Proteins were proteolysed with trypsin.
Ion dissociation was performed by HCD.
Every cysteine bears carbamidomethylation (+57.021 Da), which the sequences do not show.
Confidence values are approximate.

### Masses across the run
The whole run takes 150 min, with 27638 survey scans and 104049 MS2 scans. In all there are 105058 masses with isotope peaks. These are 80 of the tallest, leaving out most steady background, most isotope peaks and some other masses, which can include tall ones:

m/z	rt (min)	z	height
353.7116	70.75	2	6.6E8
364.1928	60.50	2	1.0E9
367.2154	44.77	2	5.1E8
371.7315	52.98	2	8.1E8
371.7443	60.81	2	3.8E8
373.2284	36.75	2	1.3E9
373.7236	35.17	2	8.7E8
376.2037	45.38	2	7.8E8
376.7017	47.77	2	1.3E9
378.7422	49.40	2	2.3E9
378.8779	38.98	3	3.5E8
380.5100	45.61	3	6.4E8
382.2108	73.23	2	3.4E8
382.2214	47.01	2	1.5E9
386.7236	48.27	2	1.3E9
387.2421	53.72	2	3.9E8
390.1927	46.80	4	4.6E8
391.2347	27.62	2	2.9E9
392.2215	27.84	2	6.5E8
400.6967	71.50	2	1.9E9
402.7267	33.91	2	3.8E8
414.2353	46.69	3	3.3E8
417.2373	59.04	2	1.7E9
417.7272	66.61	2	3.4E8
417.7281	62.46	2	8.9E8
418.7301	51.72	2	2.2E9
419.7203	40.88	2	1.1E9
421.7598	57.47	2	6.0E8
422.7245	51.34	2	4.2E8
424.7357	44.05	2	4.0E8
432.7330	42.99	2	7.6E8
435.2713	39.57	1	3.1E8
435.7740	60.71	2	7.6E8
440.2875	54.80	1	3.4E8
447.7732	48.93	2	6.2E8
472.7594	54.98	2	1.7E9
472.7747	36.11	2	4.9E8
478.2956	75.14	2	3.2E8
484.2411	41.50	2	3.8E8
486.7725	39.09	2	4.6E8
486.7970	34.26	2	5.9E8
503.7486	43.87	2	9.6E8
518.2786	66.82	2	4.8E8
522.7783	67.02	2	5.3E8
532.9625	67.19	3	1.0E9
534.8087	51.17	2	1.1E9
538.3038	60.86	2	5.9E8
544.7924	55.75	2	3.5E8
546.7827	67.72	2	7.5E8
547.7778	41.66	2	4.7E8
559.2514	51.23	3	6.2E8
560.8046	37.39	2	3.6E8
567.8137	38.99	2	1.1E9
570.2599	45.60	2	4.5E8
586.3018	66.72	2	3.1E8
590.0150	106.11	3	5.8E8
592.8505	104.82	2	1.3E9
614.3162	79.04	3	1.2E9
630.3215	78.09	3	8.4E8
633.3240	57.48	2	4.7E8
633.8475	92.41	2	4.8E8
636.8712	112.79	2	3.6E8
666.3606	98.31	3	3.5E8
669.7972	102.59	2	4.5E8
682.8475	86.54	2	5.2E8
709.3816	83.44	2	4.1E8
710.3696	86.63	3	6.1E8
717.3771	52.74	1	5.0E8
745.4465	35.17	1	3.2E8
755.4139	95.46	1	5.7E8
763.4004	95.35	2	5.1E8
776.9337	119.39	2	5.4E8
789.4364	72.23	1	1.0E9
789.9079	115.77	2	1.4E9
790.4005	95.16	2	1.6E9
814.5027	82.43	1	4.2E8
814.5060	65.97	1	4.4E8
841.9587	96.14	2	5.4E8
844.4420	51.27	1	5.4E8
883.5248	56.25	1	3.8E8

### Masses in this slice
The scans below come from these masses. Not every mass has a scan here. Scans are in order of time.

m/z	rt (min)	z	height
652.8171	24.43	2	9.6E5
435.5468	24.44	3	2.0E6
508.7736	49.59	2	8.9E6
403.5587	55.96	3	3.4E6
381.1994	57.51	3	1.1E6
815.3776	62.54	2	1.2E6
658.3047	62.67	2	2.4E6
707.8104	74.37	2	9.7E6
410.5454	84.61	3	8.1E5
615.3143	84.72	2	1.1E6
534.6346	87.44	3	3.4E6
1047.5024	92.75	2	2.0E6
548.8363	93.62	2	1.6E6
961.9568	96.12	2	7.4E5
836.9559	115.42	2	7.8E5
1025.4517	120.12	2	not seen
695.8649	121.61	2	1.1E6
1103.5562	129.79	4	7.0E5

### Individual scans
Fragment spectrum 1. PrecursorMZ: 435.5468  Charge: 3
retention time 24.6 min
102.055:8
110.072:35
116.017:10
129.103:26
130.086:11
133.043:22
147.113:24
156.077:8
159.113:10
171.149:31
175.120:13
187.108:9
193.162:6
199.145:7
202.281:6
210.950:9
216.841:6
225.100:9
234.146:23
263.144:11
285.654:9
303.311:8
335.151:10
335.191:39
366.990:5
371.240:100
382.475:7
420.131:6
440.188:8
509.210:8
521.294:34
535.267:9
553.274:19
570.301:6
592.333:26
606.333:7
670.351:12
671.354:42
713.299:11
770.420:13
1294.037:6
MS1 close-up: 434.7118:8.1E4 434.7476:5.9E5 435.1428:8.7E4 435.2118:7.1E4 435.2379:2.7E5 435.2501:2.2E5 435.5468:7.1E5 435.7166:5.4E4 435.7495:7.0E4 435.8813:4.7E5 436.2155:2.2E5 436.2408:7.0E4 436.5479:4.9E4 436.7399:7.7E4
Putative IDs:
- ISHGSACASVTSK | high
Matched peaks:
immonium H 110.072
y1-H2O 129.103
y1-NH3 130.086
immonium C(cam) 133.043
y1 147.113
y2 234.146
y3 335.191
y5 521.294
b6-H2O 535.267
b6 553.274
y6 592.333
b7 713.299

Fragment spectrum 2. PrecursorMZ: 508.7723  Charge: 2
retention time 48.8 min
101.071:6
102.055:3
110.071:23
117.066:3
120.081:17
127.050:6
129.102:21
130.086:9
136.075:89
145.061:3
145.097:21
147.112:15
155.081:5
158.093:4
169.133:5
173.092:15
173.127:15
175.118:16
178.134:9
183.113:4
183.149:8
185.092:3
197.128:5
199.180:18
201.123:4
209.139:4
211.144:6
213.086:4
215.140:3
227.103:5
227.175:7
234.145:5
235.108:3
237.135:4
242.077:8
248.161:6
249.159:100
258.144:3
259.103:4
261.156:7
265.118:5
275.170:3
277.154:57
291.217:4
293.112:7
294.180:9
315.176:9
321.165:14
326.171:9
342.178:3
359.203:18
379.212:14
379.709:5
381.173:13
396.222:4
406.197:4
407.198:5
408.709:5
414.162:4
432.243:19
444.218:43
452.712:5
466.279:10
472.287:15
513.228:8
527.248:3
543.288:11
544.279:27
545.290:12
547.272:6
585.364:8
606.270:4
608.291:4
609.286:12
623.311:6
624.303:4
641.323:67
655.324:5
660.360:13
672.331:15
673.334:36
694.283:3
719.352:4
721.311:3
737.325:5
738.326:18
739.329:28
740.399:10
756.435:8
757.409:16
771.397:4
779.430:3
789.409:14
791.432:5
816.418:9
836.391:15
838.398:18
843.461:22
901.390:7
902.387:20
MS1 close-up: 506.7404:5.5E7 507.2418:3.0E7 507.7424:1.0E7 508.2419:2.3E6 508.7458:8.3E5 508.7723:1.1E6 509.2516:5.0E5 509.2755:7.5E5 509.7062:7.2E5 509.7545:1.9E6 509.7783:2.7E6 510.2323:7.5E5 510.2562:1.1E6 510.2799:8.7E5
Putative IDs:
- LYVPPADNK | medium
Matched peaks:
y1-H2O 129.102
y1-NH3 130.086
immonium Y 136.075
y1 147.112
a2 249.159
y2 261.156
b2 277.154
int. VPP 294.180
y6^2 321.165
int. PPAD 381.173
y5-NH3 527.248
y6-H2O 623.311
y6-NH3 624.303
y6 641.323
y7 740.399

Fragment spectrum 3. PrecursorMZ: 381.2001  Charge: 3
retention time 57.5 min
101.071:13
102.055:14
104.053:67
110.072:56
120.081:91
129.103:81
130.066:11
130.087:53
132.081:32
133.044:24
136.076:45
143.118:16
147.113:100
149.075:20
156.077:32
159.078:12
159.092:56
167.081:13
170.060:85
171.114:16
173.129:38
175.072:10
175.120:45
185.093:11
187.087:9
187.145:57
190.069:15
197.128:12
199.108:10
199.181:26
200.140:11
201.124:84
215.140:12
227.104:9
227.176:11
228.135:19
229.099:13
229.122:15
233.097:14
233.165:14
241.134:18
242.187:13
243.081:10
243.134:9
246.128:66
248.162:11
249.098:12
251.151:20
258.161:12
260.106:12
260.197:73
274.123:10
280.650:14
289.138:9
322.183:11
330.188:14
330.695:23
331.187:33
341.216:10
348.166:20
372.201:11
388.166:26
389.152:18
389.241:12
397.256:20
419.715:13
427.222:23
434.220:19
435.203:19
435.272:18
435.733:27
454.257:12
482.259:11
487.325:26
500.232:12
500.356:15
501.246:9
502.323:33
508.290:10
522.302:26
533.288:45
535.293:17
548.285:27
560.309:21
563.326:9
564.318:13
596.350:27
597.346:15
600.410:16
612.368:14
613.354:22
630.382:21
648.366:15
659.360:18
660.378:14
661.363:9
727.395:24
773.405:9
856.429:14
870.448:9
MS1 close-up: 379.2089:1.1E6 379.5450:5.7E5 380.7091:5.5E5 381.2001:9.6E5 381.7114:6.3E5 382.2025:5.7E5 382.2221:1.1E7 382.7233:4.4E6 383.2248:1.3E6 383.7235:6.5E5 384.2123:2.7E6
Putative IDs:
- WVEMAQHLK | high
Matched peaks:
immonium Q 101.071
immonium E 102.055
immonium M 104.053
immonium H 110.072
y1-H2O 129.103
y1-NH3 130.087
y1 147.113
immonium W 159.092
y2-H2O 242.187
y6^3 243.134
a2 258.161
y2 260.197
y3 397.256
y7-H2O^2 419.715
y4-NH3 508.290
y5 596.350
y6 727.395
y7 856.429

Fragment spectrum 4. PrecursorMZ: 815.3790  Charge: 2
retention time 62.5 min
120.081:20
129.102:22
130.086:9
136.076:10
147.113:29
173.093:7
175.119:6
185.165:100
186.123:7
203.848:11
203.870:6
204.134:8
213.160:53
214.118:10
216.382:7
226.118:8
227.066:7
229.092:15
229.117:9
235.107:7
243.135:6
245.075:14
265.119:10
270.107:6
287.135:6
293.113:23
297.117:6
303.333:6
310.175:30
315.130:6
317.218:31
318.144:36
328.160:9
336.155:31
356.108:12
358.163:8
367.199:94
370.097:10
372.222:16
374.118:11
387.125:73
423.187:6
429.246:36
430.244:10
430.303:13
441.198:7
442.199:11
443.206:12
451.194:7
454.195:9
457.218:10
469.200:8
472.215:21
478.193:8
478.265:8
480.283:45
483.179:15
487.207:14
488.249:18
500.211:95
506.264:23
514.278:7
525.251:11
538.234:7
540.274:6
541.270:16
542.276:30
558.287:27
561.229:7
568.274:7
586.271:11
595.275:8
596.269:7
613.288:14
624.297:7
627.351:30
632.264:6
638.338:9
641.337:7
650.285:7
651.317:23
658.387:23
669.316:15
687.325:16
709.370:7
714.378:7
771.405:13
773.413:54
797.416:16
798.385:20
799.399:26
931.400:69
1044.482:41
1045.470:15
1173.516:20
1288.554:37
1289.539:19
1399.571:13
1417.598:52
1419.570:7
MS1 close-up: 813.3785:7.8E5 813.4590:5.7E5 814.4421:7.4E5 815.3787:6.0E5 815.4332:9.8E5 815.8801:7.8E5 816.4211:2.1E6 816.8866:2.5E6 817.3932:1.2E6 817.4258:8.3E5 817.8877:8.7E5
Putative IDs:
- LVEDEIDEEEGPQK | high
Matched peaks:
y1-H2O 129.102
y1-NH3 130.086
y1 147.113
a2 185.165
b2 213.160
int. EDE-H2O 356.108
int. DEI 358.163
y3 372.222
int. EDE 374.118
y4 429.246
int. EDEI 487.207
y5-H2O 540.274
y5 558.287
b5 586.271
y6-H2O 669.316
y6 687.325
y8 931.400
y9 1044.482
y10 1173.516
y11 1288.554
y12-H2O 1399.571
y12 1417.598

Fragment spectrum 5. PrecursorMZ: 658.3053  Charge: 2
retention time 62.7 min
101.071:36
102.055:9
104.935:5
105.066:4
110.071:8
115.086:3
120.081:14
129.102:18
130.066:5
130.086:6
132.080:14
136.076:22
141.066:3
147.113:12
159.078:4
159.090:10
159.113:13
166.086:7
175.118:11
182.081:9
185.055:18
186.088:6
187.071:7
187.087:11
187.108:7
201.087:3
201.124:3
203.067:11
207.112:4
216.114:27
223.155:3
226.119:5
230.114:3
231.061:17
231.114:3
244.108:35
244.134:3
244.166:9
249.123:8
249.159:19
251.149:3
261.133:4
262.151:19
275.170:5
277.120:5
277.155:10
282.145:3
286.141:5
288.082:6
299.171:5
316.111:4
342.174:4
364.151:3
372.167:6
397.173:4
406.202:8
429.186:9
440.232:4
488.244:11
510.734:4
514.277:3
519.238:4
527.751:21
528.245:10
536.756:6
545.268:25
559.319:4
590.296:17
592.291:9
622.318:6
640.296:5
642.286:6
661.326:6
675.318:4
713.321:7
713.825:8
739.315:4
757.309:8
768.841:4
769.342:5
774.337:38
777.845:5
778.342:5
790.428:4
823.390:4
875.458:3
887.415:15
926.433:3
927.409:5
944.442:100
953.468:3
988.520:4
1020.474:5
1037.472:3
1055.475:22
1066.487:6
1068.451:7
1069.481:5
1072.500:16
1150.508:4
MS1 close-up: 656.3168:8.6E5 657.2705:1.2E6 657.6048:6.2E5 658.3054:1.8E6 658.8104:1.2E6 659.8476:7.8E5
Putative IDs:
- GWQGLDNGPESR | high
Matched peaks:
immonium Q 101.071
immonium E 102.055
immonium W 159.090
y1 175.118
int. QG 186.088
a2 216.114
b2 244.108
y2 262.151
int. GLD 286.141
int. QGL 299.171
b3 372.167
b4 429.186
y4 488.244
y10-H2O^2 527.751
y5-NH3 528.245
y10^2 536.756
y5 545.268
y6-NH3 642.286
y7-NH3 757.309
y7 774.337
y8 887.415
y9-H2O 926.433
y9-NH3 927.409
y9 944.442
y10-NH3 1055.475
y10 1072.500

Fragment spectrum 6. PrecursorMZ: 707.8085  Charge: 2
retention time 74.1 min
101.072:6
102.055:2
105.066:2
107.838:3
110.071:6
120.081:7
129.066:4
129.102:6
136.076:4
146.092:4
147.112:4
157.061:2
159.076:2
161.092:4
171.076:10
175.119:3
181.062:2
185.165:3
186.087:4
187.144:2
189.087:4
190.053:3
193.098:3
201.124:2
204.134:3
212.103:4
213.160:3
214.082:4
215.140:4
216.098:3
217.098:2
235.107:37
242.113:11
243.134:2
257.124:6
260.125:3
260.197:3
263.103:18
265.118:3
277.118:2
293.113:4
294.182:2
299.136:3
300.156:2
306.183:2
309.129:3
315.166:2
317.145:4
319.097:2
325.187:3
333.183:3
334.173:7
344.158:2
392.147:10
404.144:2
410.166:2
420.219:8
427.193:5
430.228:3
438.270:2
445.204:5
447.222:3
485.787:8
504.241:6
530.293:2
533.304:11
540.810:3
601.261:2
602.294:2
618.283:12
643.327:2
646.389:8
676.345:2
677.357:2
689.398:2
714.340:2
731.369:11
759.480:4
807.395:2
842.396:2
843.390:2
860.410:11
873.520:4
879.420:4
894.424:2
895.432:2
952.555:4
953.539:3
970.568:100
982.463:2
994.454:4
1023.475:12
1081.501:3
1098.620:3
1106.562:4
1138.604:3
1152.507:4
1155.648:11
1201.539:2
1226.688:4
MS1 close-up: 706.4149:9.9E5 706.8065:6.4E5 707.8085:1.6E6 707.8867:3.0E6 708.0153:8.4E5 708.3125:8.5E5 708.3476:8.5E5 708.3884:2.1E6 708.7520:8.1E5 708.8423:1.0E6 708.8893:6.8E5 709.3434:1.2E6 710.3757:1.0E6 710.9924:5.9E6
Putative IDs:
- DFEYEINGNEGK | high
Matched peaks:
immonium E 102.055
immonium F 120.081
y1-H2O 129.102
immonium Y 136.076
y1 147.112
y2 204.134
a2 235.107
b2 263.103
y3-H2O 315.166
b3 392.147
y4 447.222
y5 504.241
y6-NH3 601.261
y6 618.283
y7-NH3 714.340
y7 731.369
y8-H2O 842.396
y8-NH3 843.390
y8 860.410
y9 1023.475
y10 1152.507

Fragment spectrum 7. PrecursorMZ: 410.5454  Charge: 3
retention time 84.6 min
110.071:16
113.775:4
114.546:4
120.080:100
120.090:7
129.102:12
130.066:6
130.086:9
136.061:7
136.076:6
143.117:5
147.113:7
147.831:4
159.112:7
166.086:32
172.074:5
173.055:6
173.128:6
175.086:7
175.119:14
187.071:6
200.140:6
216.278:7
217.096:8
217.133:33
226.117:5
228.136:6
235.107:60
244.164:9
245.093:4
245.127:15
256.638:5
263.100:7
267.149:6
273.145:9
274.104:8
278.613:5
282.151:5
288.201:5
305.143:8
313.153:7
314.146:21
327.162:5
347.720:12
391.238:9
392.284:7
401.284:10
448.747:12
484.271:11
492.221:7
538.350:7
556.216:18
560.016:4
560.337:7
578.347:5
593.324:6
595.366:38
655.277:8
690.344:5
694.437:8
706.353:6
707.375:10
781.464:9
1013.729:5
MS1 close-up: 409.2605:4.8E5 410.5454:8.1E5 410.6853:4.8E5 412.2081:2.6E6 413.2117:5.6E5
Putative IDs:
- DFADSVGHIIR | high
Matched peaks:
immonium H 110.071
immonium F 120.080
y1 175.119
int. AD 187.071
a2 235.107
b2-H2O 245.093
b2 263.100
int. ADS 274.104
y2 288.201
y6^2 347.720
y7^2 391.238
y3 401.284
y8^2 448.747
y9^2 484.271
y4 538.350
y5-NH3 578.347
y5 595.366
y6 694.437
y7 781.464

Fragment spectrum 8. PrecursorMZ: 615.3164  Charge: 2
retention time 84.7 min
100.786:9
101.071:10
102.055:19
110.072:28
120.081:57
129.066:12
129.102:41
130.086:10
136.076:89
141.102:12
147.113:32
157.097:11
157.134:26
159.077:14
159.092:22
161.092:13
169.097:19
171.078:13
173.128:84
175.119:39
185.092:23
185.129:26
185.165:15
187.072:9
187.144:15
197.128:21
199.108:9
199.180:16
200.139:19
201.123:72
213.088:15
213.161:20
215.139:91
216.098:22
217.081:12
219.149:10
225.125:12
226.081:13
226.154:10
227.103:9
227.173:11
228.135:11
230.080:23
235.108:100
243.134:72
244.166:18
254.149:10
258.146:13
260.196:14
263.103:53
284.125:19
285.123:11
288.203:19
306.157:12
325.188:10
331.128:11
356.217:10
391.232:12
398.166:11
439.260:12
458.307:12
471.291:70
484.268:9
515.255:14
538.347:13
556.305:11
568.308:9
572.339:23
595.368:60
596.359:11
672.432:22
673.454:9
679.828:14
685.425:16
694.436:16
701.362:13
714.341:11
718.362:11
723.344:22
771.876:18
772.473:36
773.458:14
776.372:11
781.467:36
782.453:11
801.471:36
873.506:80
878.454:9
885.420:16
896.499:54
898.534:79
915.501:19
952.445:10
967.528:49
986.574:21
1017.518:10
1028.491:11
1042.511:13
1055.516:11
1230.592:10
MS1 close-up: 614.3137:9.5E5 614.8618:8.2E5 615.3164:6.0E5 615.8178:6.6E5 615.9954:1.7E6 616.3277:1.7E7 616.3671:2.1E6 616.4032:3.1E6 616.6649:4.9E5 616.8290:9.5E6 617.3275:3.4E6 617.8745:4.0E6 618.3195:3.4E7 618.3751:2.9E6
The same neutral mass as scan 7, in a different charge state and at about the same time. The peaks in common include scan 7's b2, y1, y2, y4, y5, y6, y7 and y9^2.
Putative IDs:
- DFADSVGHIIR | high
Matched peaks:
immonium H 110.072
immonium F 120.081
y1 175.119
a2 235.108
b2 263.103
y2 288.203
y9^2 484.268
y4 538.347
y5 595.368
y6 694.436
y7 781.467
y8 896.499
y9 967.528
b10 1055.516

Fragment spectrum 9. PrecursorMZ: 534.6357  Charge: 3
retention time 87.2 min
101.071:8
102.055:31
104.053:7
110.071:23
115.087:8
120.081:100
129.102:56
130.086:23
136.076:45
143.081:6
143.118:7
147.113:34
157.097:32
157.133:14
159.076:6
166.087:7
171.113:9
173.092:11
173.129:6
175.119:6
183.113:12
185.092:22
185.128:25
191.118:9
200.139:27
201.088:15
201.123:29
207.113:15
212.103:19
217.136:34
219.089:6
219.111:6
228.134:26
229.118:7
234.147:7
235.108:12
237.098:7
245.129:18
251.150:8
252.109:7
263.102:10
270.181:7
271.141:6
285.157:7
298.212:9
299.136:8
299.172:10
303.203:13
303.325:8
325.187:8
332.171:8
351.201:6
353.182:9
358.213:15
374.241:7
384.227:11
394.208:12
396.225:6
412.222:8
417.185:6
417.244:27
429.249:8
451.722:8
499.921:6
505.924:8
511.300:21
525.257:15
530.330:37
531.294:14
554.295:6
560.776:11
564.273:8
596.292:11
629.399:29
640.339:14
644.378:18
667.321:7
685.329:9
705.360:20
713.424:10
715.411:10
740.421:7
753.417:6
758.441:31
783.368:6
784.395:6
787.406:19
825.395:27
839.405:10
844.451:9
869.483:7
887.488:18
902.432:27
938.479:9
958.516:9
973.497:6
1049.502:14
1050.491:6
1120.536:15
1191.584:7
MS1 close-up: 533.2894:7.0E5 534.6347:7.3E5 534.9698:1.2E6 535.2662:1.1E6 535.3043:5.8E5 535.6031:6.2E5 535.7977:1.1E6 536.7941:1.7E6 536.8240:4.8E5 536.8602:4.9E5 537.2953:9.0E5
Putative IDs:
- GTKPFLAEEVLNGVK | high
Matched peaks:
immonium E 102.055
immonium F 120.081
y1-H2O 129.102
y1-NH3 130.086
y1 147.113
b2 159.076
int. NGV 271.141
int. LNG 285.157
y3 303.203
b7^2 358.213
b4 384.227
y4 417.244
int. PFLA 429.249
y5 530.330
b5 531.294
y6 629.399
b6 644.378
b7 715.411
y7-H2O 740.421
y7 758.441
b8 844.451
y8-H2O 869.483
y8 887.488
y9 958.516
b9 973.497

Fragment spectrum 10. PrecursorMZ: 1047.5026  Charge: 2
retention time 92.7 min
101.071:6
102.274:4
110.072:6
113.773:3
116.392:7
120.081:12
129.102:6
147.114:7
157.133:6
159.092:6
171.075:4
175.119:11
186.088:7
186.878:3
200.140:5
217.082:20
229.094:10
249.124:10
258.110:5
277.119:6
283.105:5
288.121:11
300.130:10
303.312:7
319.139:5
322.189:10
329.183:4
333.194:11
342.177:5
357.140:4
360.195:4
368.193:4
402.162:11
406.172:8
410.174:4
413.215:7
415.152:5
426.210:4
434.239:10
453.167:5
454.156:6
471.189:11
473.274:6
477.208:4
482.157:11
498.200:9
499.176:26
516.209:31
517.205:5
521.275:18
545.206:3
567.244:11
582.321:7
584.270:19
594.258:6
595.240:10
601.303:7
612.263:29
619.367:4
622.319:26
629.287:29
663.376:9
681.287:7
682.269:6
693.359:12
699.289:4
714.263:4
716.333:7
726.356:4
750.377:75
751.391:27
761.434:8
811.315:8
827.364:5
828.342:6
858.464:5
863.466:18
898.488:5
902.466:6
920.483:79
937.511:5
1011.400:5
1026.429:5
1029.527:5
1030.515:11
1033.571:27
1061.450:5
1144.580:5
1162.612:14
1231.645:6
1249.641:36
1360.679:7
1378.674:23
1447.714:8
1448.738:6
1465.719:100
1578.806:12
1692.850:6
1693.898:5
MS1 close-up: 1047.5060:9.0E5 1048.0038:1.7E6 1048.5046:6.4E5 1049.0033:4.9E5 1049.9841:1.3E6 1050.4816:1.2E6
Putative IDs:
- TDANNISESEIGIGATSTWK | high
Matched peaks:
y1-H2O 129.102
y1 147.114
immonium W 159.092
int. AN 186.088
b2 217.082
int. NN 229.094
b3 288.121
int. ANN 300.130
y2 333.194
int. NNI 342.177
b4 402.162
int. ANNI 413.215
y3 434.239
b5-H2O 498.200
b5-NH3 499.176
b5 516.209
y4 521.275
b6-NH3 612.263
y5 622.319
b6 629.287
y6 693.359
b7-NH3 699.289
b7 716.333
y7 750.377
b8-H2O 827.364
b8-NH3 828.342
y8 863.466
y9-H2O 902.466
y9 920.483
y10 1033.571
b10 1061.450
y11 1162.612
y12-H2O 1231.645
y12 1249.641
y13-H2O 1360.679
y13 1378.674
y14-H2O 1447.714
y14 1465.719
y15 1578.806
y16 1692.850

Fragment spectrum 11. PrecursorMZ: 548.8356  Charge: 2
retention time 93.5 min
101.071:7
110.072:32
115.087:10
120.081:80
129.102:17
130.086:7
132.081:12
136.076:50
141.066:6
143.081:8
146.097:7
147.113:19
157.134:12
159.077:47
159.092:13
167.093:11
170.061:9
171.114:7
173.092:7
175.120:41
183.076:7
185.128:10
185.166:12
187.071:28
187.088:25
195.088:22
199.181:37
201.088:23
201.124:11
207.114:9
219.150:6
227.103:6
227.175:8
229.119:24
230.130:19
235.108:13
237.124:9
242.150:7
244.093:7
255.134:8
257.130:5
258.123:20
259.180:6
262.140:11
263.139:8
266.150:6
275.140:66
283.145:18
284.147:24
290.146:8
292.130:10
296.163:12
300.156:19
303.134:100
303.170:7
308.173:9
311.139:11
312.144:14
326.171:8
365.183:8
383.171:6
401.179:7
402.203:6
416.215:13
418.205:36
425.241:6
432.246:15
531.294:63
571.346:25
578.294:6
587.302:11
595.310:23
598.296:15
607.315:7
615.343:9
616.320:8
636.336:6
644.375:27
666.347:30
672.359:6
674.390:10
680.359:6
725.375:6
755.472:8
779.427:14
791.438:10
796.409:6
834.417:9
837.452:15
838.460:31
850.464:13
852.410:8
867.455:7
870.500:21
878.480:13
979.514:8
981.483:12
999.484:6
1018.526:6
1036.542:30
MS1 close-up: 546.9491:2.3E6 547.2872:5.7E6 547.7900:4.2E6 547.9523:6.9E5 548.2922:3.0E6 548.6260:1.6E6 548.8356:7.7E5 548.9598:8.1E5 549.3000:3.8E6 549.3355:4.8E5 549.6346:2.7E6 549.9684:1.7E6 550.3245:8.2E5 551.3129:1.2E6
Putative IDs:
- LLDAIPEVVK | low
Matched peaks:
y1-H2O 129.102
y1-NH3 130.086
y1 147.113
a2 199.181
b2 227.175
y5 571.346
y7 755.472
y8 870.500

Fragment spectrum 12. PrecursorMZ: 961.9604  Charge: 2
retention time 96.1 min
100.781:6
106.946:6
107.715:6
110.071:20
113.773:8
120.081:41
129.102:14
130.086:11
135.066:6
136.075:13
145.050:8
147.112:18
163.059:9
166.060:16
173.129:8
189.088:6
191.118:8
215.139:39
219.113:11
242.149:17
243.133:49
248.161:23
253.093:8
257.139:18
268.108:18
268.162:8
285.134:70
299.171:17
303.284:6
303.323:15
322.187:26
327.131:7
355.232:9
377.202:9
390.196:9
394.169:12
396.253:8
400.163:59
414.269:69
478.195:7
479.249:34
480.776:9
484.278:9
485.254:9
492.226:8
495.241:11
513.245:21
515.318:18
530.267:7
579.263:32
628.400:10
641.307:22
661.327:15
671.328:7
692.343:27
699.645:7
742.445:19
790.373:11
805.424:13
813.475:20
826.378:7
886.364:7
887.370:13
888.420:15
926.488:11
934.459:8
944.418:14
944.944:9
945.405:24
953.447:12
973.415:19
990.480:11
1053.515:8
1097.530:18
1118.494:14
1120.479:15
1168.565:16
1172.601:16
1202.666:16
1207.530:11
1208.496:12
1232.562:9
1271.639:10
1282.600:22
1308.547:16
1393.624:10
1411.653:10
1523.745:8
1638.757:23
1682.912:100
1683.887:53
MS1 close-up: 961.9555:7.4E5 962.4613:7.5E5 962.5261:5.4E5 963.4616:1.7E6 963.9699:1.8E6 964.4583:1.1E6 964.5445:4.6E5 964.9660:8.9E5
Putative IDs:
- FHDLQNAYEILSDETK | high
Matched peaks:
immonium H 110.071
immonium F 120.081
y1-H2O 129.102
y1-NH3 130.086
immonium Y 136.075
y1 147.112
y2 248.161
a2 257.139
b2 285.134
y3 377.202
b3 400.163
y4 492.226
b4-H2O 495.241
b4 513.245
y5 579.263
b5 641.307
y6 692.343
y7 805.424
b7 826.378
y15^2 888.420
y8 934.459
precursor-NH3^2 953.447
y9 1097.530
b9 1118.494
y10 1168.565
y11 1282.600
y12-NH3 1393.624
y13 1523.745
y14 1638.757

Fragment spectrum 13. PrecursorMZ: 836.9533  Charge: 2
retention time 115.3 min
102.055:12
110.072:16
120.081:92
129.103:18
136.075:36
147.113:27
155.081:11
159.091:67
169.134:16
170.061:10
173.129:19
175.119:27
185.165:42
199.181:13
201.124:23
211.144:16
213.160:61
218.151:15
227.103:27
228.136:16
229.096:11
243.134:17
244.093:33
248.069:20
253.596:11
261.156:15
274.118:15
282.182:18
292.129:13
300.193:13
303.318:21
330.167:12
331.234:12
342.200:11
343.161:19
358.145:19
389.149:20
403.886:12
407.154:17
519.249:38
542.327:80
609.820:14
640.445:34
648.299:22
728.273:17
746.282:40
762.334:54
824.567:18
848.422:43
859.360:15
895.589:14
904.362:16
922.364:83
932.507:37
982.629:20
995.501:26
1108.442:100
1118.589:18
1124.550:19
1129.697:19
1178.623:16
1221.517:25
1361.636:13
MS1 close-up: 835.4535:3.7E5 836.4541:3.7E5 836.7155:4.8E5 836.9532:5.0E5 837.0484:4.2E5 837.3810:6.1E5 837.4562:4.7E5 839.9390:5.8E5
Putative IDs:
- GDSGPEFSAAIPVILAK picked at isotope +1 | fairly high
Matched peaks:
immonium E 102.055
immonium F 120.081
y1-H2O 129.103
y1 147.113
y2-NH3 201.124
y2 218.151
y3 331.234
y6 640.445
y8 824.567
y9 895.589
y10 982.629
y11 1129.697

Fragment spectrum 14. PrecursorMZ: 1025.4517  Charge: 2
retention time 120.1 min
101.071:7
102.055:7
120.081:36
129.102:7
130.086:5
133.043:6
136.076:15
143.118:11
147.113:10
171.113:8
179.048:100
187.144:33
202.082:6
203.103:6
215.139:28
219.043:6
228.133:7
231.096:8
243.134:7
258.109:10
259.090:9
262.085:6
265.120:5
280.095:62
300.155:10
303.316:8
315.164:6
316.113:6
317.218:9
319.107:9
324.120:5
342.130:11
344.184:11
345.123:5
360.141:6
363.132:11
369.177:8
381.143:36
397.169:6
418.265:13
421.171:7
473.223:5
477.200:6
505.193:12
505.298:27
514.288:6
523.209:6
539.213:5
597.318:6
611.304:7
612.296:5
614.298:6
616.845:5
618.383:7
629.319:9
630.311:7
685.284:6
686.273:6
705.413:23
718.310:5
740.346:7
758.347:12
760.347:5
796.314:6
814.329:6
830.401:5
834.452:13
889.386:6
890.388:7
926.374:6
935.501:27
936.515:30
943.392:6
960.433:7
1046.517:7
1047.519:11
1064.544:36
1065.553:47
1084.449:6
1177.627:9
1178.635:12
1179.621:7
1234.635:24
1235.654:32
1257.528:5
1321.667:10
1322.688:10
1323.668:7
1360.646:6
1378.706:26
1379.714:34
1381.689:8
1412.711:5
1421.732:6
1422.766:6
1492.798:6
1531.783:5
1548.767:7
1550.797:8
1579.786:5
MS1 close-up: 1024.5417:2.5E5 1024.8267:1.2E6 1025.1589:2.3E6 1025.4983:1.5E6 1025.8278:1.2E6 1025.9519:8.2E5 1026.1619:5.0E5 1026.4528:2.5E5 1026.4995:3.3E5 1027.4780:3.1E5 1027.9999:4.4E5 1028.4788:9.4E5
Putative IDs:
- EETYYQESAGVADLITTC | high
Matched peaks:
immonium Q 101.071
a1 102.055
immonium C(cam) 133.043
immonium Y 136.076
y1 179.048
int. AGV 228.133
a2 231.096
b2 259.090
y2-H2O 262.085
y2 280.095
int. ADL 300.155
int. SAGV 315.164
b3-H2O 342.130
b3 360.141
y3-H2O 363.132
y3 381.143
int. YQE 421.171
b4-H2O 505.193
b4 523.209
b5 686.273
b6-H2O 796.314
b6 814.329
b11 1257.528

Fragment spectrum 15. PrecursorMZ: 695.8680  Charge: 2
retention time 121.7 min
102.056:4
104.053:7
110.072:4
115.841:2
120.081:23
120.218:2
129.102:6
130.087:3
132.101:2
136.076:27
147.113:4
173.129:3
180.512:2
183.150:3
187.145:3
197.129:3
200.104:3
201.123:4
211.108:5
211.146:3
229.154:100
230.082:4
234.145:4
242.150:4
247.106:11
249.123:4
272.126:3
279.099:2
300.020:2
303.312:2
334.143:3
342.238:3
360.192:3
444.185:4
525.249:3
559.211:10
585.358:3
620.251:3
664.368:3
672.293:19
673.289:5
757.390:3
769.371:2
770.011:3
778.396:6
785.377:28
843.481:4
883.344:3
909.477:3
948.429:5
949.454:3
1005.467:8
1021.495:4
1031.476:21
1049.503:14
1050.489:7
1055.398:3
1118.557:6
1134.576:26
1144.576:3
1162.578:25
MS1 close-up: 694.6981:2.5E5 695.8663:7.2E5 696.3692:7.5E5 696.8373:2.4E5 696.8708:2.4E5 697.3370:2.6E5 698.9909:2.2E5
Putative IDs:
- RDGDDLIYTLPL | high
Matched peaks:
y1 132.101
immonium Y 136.076
y2-H2O 211.146
y2 229.154
y3 342.238
b4 444.185
b9^2 525.249
b5 559.211
b6 672.293
b7 785.377
b9-H2O 1031.476
a10 1134.576
b10 1162.578

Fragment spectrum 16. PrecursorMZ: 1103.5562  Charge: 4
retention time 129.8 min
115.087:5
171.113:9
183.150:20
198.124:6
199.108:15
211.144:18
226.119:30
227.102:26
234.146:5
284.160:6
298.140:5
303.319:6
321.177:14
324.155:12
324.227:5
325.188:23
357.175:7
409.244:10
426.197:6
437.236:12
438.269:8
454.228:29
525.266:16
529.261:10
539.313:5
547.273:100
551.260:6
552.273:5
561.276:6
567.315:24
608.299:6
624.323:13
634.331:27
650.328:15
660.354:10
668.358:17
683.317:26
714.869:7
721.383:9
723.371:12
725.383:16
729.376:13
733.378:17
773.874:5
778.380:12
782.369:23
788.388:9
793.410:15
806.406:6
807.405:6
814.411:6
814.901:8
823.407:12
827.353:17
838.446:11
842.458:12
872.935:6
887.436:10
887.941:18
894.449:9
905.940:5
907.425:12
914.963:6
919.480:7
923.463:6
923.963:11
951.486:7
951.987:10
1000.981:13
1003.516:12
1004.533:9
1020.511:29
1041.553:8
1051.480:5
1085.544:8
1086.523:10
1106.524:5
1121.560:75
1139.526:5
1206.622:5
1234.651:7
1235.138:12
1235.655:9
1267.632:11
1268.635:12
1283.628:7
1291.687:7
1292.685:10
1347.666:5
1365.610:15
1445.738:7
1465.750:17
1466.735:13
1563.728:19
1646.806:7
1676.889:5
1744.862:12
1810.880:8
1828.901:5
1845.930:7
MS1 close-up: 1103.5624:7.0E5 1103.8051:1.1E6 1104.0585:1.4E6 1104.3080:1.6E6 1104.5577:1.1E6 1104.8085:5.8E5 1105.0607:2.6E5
Putative IDs:
- EVAHNVQELTPQVEAVTPLINEPEPLPTPEAQIS(+79.97)IPESSK | high
Matched peaks:
int. VA 171.113
int. PL-CO 183.150
int. PQ-CO 198.124
int. TP 199.108
int. PL 211.144
int. PQ 226.119
int. EP 227.102
y2 234.146
int. PEA 298.140
y3 321.177
int. PEP 324.155
int. PLI 324.227
int. PQV 325.188
int. VQE 357.175
int. PLPT 409.244
int. PEAQ 426.197
int. PEPL 437.236
int. PLIN 438.269
int. PQVE 454.228
int. PQVEA 525.266
y5-H2O 529.261
y5 547.273
b5 551.260
b10-H2O^2 552.273
b10^2 561.276
int. PLINE 567.315
y12-H3PO4^2 634.331
b6 650.328
y6 660.354
y12^2 683.317
b13-NH3^2 714.869
b13^2 723.371
y7-H3PO4 729.376
y14-H3PO4^2 733.378
b7 778.380
y14^2 782.369
b15-H2O^2 814.411
b15-NH3^2 814.901
b15^2 823.407
y7 827.353
y16-H3PO4^2 838.446
y8-H3PO4 842.458
b16^2 872.935
y16^2 887.436
y16^2 iso1 887.941
b8 907.425
b17-NH3^2 914.963
b17^2 923.463
b17^2 iso1 923.963
y18-H3PO4^2 951.486
y18-H3PO4^2 iso1 951.987
b9 1020.511
y10-H3PO4 1041.553
y9-NH3 1051.480
b10 1121.560
y10 1139.526
b22^2 1206.622
y23-H3PO4^2 1234.651
y12-H3PO4 1267.632
y12-H3PO4 iso1 1268.635
y23^2 1283.628
y12 1365.610
b13 1445.738
y14-H3PO4 1465.750
y14 1563.728
b16 1744.862
b17-NH3 1828.901
b17 1845.930

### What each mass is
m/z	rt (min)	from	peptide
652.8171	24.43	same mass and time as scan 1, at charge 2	ISHGSACASVTSK
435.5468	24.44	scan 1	ISHGSACASVTSK
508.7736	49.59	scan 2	LYVPPADNK (uncertain)
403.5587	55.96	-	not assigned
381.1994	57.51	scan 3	WVEMAQHLK
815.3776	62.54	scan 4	LVEDEIDEEEGPQK
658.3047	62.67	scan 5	GWQGLDNGPESR
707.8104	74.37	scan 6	DFEYEINGNEGK
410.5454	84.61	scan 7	DFADSVGHIIR
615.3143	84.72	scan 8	DFADSVGHIIR
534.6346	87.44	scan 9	GTKPFLAEEVLNGVK
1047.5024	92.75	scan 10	TDANNISESEIGIGATSTWK
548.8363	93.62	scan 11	LLDAIPEVVK (uncertain)
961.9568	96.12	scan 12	FHDLQNAYEILSDETK
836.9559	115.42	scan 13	GDSGPEFSAAIPVILAK picked at isotope +1
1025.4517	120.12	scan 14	EETYYQESAGVADLITTC
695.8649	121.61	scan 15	RDGDDLIYTLPL
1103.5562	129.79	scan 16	EVAHNVQELTPQVEAVTPLINEPEPLPTPEAQIS(+79.97)IPESSK